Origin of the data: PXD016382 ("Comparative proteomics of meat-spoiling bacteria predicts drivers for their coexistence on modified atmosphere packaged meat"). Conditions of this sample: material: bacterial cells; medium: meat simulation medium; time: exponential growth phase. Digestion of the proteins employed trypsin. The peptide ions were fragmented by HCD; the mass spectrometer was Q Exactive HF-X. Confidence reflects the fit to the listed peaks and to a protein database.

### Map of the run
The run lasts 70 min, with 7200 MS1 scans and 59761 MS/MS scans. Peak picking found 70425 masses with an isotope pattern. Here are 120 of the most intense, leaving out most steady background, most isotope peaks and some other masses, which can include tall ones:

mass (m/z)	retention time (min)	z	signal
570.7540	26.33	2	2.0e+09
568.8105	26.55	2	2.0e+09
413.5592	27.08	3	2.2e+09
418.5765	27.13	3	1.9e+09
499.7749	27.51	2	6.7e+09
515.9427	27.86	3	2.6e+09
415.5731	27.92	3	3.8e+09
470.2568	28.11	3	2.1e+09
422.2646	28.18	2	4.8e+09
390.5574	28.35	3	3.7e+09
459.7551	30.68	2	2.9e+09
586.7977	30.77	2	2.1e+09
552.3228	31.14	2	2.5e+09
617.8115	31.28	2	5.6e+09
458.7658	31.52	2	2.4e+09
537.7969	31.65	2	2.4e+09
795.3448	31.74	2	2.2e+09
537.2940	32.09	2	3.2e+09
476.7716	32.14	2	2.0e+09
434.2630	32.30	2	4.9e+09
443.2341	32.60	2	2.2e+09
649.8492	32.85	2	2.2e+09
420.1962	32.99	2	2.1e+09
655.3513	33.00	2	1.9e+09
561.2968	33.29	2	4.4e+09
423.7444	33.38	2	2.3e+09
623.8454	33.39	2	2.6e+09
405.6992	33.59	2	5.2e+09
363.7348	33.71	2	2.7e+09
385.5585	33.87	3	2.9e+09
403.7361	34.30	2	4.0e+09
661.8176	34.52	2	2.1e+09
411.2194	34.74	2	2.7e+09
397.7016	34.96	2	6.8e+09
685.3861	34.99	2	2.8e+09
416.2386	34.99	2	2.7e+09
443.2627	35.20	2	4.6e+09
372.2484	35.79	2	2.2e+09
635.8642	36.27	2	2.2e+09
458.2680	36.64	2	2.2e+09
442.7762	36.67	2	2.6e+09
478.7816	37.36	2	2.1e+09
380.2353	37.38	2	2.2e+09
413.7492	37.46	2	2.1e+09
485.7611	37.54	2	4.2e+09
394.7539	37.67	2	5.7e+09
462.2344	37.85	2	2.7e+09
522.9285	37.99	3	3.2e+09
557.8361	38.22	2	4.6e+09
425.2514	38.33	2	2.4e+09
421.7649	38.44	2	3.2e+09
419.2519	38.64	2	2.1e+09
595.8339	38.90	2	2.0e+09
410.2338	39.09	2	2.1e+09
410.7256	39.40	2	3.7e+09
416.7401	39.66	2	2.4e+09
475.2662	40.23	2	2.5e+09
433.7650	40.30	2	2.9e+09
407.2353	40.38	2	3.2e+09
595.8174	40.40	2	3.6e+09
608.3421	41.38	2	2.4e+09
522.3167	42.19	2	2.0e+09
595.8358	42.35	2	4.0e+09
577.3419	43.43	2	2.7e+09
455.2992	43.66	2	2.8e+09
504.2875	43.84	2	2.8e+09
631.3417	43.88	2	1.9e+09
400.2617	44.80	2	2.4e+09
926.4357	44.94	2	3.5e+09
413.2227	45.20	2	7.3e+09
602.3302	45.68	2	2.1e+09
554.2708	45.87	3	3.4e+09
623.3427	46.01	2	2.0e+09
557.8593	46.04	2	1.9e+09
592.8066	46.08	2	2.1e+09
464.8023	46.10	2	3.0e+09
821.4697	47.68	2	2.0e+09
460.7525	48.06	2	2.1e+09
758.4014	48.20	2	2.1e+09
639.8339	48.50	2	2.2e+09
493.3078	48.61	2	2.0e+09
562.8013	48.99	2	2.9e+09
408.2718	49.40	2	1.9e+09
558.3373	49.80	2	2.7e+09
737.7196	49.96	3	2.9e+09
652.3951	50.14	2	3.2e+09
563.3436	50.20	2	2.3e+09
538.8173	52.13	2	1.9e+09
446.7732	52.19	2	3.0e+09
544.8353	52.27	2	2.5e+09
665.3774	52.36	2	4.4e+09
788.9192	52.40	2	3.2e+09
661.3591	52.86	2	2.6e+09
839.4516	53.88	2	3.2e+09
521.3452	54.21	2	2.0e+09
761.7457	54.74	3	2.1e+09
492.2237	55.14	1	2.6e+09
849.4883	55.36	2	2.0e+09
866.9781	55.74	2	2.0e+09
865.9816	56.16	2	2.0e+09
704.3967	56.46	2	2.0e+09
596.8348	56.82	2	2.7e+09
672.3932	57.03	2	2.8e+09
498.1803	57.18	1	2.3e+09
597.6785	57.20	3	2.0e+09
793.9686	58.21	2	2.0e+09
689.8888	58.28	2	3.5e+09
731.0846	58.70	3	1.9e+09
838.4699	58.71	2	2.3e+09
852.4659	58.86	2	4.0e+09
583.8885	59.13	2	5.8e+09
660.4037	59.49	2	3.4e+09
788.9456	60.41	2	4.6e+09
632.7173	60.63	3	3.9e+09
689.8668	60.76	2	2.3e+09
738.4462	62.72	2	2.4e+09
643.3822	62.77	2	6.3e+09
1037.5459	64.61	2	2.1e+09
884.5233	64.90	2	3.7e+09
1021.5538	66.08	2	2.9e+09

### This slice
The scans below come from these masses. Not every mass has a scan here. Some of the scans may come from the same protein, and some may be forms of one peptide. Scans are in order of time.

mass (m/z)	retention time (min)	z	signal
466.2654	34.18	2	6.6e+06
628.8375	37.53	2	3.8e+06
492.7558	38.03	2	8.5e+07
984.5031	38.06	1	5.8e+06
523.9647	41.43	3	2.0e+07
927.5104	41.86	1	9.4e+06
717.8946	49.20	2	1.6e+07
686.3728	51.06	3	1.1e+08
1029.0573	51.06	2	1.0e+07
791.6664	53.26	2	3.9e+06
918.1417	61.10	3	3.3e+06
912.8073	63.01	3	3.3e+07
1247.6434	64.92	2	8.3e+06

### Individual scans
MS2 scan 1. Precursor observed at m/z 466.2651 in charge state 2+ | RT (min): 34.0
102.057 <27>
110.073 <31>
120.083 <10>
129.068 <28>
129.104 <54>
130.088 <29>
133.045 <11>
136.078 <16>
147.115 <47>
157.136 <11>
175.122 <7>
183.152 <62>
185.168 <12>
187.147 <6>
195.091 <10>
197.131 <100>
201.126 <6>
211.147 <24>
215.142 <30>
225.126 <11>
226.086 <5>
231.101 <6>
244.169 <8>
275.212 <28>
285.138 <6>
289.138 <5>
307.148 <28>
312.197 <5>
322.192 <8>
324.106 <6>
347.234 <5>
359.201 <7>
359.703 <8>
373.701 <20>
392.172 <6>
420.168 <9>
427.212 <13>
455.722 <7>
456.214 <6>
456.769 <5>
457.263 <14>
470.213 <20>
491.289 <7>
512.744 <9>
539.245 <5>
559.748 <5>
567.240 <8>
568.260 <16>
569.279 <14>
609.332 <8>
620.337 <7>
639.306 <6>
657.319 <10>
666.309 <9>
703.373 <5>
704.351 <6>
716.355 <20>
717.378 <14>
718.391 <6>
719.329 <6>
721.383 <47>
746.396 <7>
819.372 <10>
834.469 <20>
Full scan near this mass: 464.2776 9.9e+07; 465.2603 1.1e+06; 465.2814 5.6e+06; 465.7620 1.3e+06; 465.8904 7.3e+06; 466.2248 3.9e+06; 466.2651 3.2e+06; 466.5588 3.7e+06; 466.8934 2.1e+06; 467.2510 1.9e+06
Proposed sequence: PLTETDKK, secure, 99%
Peak identities: E immonium 102.057 | y1-H2O 129.104 | y1-NH3 130.088 | y1 147.115 | a2 183.152 | b2 211.147 | y2 275.212 | b3 312.197 | parent-H2O^2 457.263 | y4 491.289 | y5 620.337 | b6-H2O 639.306 | b6 657.319 | y6-H2O 703.373 | y6-NH3 704.351 | y6 721.383 | y7 834.469

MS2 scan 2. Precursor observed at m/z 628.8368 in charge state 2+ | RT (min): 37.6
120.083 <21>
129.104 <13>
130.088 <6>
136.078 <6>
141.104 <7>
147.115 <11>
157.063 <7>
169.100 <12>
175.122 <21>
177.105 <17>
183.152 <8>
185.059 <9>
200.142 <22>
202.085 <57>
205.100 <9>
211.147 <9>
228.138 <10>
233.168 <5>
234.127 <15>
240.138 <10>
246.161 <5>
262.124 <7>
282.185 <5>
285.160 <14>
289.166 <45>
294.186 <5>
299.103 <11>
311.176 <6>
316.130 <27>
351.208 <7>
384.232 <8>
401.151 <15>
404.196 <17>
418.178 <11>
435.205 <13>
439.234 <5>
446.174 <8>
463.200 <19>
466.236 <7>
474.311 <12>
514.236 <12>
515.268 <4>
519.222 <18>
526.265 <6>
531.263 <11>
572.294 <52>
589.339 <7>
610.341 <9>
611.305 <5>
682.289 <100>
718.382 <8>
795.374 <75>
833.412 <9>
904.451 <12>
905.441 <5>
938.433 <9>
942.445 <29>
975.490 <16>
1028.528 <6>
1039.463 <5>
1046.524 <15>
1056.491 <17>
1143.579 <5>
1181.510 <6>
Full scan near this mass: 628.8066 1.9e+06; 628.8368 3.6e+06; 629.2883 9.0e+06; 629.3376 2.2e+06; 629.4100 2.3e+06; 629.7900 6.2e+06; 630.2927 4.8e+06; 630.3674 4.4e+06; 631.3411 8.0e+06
Proposed sequence: IPAAADEN(+0.98)SLVR, secure, 99%
Peak identities: y1 175.122 | a2 183.152 | b2 211.147 | b3 282.185 | y4 474.311 | y11^2 572.294 | y5 589.339 | y6 718.382 | y7 833.412 | y8 904.451 | y9 975.490 | y10 1046.524 | y11 1143.579

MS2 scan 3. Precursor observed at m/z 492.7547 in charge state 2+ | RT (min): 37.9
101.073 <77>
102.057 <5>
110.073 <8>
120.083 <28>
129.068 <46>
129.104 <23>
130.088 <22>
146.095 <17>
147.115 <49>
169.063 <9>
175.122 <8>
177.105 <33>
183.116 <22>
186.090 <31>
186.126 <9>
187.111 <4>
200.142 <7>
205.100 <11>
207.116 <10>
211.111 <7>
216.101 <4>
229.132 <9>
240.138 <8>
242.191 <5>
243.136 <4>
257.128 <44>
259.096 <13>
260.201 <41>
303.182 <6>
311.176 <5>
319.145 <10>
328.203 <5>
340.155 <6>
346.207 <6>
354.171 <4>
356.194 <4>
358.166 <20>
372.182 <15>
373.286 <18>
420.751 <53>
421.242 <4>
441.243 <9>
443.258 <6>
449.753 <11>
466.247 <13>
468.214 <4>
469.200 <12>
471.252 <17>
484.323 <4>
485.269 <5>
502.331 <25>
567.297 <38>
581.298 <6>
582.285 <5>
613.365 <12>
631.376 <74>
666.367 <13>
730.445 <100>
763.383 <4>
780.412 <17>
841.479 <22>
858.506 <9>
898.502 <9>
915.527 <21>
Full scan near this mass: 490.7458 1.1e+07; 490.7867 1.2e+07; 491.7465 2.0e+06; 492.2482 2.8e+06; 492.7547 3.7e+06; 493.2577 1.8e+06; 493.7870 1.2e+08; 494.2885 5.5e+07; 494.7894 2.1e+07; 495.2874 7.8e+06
Proposed sequence: GFNVTYGAR, secure, 99%
Peak identities: F immonium 120.083 | y1 175.122 | a2 177.105 | b2 205.100 | y2-NH3 229.132 | y3 303.182 | b3 319.145 | y4 466.247 | y5 567.297 | y6 666.367 | y7-NH3 763.383 | y7 780.412

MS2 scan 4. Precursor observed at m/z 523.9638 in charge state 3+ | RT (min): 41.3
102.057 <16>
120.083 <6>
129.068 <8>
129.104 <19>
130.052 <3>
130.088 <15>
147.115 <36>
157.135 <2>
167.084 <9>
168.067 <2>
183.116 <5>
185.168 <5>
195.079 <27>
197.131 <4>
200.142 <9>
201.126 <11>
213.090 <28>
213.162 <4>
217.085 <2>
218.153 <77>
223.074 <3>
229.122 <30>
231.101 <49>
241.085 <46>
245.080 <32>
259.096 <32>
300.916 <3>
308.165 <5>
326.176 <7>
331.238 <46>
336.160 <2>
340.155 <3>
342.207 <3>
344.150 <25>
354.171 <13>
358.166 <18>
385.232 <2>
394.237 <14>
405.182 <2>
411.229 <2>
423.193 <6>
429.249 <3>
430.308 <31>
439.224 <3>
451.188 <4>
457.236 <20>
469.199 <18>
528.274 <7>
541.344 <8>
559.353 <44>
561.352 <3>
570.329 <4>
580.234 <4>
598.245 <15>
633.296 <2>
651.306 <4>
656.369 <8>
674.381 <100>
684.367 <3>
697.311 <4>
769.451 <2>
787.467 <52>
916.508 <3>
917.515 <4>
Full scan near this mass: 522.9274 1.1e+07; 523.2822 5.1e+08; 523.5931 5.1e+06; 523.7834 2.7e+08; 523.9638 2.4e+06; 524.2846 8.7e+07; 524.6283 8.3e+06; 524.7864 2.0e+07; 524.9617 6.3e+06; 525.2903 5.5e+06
Proposed sequence: no peptide assigned

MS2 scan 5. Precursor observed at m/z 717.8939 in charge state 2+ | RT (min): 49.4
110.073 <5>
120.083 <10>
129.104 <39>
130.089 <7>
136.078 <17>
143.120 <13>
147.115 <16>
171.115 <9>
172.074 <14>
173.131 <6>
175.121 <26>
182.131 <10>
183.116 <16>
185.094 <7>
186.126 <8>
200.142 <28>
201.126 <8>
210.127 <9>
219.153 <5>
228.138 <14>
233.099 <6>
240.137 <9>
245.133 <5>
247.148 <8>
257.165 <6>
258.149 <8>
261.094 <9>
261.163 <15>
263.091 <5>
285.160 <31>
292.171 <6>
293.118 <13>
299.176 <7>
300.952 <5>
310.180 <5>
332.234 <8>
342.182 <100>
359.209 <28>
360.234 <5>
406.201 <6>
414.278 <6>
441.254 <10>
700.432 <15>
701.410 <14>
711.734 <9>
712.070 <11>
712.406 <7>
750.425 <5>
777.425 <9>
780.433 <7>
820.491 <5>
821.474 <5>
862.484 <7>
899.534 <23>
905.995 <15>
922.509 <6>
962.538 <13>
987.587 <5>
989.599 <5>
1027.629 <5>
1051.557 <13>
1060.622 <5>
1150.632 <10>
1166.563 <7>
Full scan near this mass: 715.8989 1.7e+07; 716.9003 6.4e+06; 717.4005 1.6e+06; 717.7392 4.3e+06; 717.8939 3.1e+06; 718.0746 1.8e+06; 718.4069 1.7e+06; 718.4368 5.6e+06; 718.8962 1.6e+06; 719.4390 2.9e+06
Proposed sequence: NGLVETATLNFQK, secure, 99%
Peak identities: F immonium 120.083 | y1-H2O 129.104 | y1-NH3 130.089 | y1 147.115 | b2 172.074 | a3 257.165 | y2-NH3 258.149 | b3 285.160 | y6 750.425 | y8 922.509 | y9 1051.557 | y10 1150.632

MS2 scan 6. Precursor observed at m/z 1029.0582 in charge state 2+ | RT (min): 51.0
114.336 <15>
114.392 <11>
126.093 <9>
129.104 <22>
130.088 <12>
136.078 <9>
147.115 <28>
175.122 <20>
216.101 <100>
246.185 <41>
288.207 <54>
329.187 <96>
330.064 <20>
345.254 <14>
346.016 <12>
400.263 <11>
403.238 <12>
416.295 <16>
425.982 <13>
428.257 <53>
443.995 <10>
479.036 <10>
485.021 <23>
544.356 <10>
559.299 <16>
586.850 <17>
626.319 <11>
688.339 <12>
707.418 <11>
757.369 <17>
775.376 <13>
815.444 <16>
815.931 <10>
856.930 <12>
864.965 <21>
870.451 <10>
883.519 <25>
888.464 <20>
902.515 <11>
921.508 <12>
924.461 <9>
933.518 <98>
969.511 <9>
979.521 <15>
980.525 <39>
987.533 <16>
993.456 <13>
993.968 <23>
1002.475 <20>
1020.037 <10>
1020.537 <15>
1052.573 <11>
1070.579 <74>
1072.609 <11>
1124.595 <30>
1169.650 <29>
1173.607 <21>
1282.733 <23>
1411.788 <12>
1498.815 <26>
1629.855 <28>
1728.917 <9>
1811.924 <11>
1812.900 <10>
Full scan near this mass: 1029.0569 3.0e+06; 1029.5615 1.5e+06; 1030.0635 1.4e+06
Proposed sequence: SQIVMSELVHPEYQAVVK, secure, 99%
Peak identities: y1-H2O 129.104 | y1-NH3 130.088 | Y immonium 136.078 | y1 147.115 | b2 216.101 | y2 246.185 | b3 329.187 | y3 345.254 | a4 400.263 | y4 416.295 | b4 428.257 | y5 544.356 | b5 559.299 | internal-PEYQAV 688.339 | y6 707.418 | b7 775.376 | b15^2 856.930 | y15^2 864.965 | b8-H2O 870.451 | b8 888.464 | y16^2 921.508 | y8 933.518 | b9 987.533 | parent-NH3^2 1020.537 | y9-H2O 1052.573 | y9 1070.579 | b10 1124.595 | y10 1169.650 | y11 1282.733 | y12 1411.788 | y13 1498.815 | y14 1629.855 | y15 1728.917 | b16 1811.924

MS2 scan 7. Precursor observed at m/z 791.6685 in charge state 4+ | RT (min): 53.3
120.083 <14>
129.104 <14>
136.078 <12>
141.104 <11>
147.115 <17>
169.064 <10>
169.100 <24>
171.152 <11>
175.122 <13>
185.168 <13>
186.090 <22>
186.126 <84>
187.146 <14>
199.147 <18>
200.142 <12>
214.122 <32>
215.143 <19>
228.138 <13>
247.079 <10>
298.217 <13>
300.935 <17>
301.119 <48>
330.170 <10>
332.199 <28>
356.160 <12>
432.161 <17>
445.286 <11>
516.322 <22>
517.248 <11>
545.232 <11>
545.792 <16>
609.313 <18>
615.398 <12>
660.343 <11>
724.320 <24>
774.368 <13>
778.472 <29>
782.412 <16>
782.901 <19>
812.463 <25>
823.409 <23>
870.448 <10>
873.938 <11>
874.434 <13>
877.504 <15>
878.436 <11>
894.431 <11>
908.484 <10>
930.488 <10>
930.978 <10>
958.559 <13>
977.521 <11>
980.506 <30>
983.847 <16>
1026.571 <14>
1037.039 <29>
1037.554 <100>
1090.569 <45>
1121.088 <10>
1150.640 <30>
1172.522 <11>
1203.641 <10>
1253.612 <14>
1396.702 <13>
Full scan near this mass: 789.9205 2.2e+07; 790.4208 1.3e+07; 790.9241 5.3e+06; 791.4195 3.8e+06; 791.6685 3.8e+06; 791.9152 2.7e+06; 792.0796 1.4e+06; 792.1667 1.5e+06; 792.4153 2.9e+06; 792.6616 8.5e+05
Proposed sequence: NVTTTTHTSFLGAGVYTHAIPAVVDSM(+15.99)ISR picked at isotope +1, probable, 90%
Peak identities: F immonium 120.083 | Y immonium 136.078 | y1 175.122 | internal-GAG 186.090 | a2 186.126 | b2 214.122 | internal-AGV 228.138 | y10^2 545.792 | y5 609.313 | y6-CH4SO 660.343 | y7 823.409 | y19^2 980.506 | y28^3 983.847 | y10-CH4SO 1026.571 | b20^2 1037.039 | y10 1090.569 | b22^2 1121.088 | y11 1203.641

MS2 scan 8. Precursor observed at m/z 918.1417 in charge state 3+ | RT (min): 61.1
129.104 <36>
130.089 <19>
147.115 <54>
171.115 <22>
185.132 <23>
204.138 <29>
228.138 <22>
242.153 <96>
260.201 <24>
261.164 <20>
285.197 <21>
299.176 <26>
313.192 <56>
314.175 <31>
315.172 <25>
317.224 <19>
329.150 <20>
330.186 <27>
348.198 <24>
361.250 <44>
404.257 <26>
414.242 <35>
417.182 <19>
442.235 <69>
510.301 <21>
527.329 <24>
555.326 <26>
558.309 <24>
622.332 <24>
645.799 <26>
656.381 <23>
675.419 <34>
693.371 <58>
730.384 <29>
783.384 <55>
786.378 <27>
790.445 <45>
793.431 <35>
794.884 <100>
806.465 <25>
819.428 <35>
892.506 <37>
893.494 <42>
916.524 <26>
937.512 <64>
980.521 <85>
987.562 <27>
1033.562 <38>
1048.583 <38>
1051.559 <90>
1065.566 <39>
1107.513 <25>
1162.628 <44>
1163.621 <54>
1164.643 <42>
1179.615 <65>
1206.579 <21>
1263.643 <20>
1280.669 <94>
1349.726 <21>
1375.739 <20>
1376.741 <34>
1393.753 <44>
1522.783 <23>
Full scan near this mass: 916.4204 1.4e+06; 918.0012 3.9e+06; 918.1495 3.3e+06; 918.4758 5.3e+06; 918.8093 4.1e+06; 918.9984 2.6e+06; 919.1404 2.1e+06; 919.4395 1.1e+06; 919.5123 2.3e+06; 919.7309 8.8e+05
Proposed sequence: DKATSNIC(+57.02)SNQALNALASSIAM(+15.99)ASLGK, secure, 99%
Peak identities: y1-H2O 129.104 | y1-NH3 130.089 | y1 147.115 | y2 204.138 | internal-ALN 299.176 | b3 315.172 | y3 317.224 | y4 404.257 | y6 622.332 | b12^2 645.799 | y7 693.371 | b7 730.384 | b15-NH3^2 786.378 | b15^2 794.884 | y8 806.465 | y9 893.494 | y10-CH4SO 916.524 | y10 980.521 | y11-CH4SO 987.562 | y11 1051.559 | y12 1164.643 | y14 1349.726
Another precursor seems to contribute: GALAELTNQFDSNLTIK, charge 2, m/z 917.99; its peaks: b3 242.153 | y2 260.201 | b4 313.192 | y3 361.250 | b5 442.235 | b6 555.326 | y7 790.445 | y8 937.512 | y10 1179.615 | y11 1280.669 | y12 1393.753

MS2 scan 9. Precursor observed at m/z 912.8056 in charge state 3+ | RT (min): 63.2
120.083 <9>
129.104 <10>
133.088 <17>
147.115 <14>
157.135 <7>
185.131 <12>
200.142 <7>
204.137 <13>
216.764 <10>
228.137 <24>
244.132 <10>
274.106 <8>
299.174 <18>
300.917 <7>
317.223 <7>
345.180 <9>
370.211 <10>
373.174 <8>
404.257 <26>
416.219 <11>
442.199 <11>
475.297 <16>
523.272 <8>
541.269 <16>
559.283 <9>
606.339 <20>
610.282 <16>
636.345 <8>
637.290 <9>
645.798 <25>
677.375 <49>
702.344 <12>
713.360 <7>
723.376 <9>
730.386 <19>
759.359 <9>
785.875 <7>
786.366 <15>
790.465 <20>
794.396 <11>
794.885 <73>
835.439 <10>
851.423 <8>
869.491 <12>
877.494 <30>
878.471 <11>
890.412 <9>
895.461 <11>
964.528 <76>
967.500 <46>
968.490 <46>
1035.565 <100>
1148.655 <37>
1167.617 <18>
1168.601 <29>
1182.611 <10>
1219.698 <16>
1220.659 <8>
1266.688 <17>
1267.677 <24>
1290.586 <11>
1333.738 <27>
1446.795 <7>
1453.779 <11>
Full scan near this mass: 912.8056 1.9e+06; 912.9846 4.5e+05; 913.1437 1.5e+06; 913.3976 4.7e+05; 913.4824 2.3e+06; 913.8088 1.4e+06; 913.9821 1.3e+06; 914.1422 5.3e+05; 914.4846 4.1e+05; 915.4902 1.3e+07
Relative to scan 8, this peptide measures about 16.01 Da lighter. The peaks in common include scan 8's b7, b12^2, b15^2, y1, y2, y3 and y4. Shifted by that mass: that scan's y6 to 606.339, y7 to 677.375, y8 to 790.465, y9 to 877.494, y10 to 964.528.
Proposed sequence: DKATSNIC(+57.02)SNQALNALASSIAMASLGK, secure, 99%
Peak identities: y1-H2O 129.104 | y1 147.115 | internal-AL-CO 157.135 | internal-AL 185.131 | internal-KA 200.142 | y2 204.137 | internal-NI 228.137 | b2 244.132 | internal-ALN 299.174 | y3 317.223 | internal-ALNA 370.211 | y4 404.257 | b4 416.219 | y5 475.297 | y6 606.339 | b11^2 610.282 | b12-NH3^2 637.290 | b12^2 645.798 | y7 677.375 | b13^2 702.344 | b7-NH3 713.360 | b7 730.386 | b14^2 759.359 | b15-H2O^2 785.875 | b15-NH3^2 786.366 | y8 790.465 | b15^2 794.885 | b16^2 851.423 | y9 877.494 | b8 890.412 | y10 964.528 | y11 1035.565 | y12 1148.655 | y13 1219.698 | b12 1290.586 | y14 1333.738
Another precursor seems to contribute: GTDVSVVSIPSFNLFDK, charge 2, m/z 912.98; its peaks: b3 274.106 | b6 559.283 | y5 636.345 | y8 967.500 | y10 1167.617 | y11 1266.688

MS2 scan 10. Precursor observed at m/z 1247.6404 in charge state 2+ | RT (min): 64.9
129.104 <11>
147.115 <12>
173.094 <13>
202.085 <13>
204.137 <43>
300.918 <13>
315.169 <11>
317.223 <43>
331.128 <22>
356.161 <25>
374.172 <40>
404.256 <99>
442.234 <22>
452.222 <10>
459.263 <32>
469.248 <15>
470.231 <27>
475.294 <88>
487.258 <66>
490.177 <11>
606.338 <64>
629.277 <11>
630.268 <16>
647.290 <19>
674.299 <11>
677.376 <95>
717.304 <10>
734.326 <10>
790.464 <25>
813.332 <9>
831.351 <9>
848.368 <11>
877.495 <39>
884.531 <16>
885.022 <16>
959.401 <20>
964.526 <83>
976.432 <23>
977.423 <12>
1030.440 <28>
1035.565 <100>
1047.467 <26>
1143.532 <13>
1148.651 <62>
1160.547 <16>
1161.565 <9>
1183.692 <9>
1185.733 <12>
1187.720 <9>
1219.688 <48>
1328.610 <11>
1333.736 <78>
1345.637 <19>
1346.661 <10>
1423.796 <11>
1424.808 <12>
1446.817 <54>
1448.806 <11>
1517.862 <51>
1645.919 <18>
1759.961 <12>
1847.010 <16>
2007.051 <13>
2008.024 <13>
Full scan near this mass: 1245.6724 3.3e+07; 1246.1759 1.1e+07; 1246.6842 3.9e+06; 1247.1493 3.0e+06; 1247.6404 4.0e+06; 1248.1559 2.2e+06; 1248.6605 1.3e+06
Proposed sequence: ATSNIC(+57.02)SNQALNALASSIAMASLGK picked at isotope +1, secure, 99%
Peak identities: y1-H2O 129.104 | y1 147.115 | b2 173.094 | internal-SN 202.085 | y2 204.137 | internal-SNI 315.169 | y3 317.223 | b4-H2O 356.161 | b4 374.172 | y4 404.256 | a5 459.263 | b5-H2O 469.248 | b5-NH3 470.231 | y5 475.294 | b5 487.258 | internal-C(+57.02)SNQ 490.177 | y6 606.338 | b6-H2O 629.277 | b6-NH3 630.268 | b6 647.290 | y7 677.376 | b7-NH3 717.304 | b7 734.326 | y8 790.464 | b8 848.368 | y9 877.495 | b9-NH3 959.401 | y10 964.526 | b9 976.432 | b10-NH3 1030.440 | y11 1035.565 | b10 1047.467 | b11-NH3 1143.532 | y12 1148.651 | b11 1160.547 | y13 1219.688 | b13-NH3 1328.610 | y14 1333.736 | b13 1345.637 | y15 1446.817 | y16 1517.862 | y17 1645.919 | y18 1759.961 | y19 1847.010

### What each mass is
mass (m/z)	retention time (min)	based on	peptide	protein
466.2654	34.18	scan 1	PLTETDKK	gcvPA
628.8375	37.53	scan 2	IPAAADEN(+0.98)SLVR	gcvPA
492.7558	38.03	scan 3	GFNVTYGAR	gcvPA
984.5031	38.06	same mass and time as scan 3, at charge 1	GFNVTYGAR	gcvPA
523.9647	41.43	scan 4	no label	-
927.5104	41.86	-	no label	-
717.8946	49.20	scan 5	NGLVETATLNFQK	gcvPA
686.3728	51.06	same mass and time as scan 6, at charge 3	SQIVMSELVHPEYQAVVK	gcvPA
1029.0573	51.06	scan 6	SQIVMSELVHPEYQAVVK	gcvPA
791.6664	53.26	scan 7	NVTTTTHTSFLGAGVYTHAIPAVVDSM(+15.99)ISR picked at isotope +1	gcvPA
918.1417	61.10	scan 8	DKATSNIC(+57.02)SNQALNALASSIAM(+15.99)ASLGK	gcvPA
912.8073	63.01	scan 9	DKATSNIC(+57.02)SNQALNALASSIAMASLGK	gcvPA
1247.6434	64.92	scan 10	ATSNIC(+57.02)SNQALNALASSIAMASLGK picked at isotope +1	gcvPA

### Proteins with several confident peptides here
- Scans 1, 2, 3, 5, 6, 7, 8, 9 and 10: 8 peptides of Probable glycine dehydrogenase (decarboxylating) subunit 1 (gcvPA, A0A1D2LBI4). These scans cover residues 8-15, 45-56, 65-94, 157-174, 323-362 and 374-382 of its 448 residues.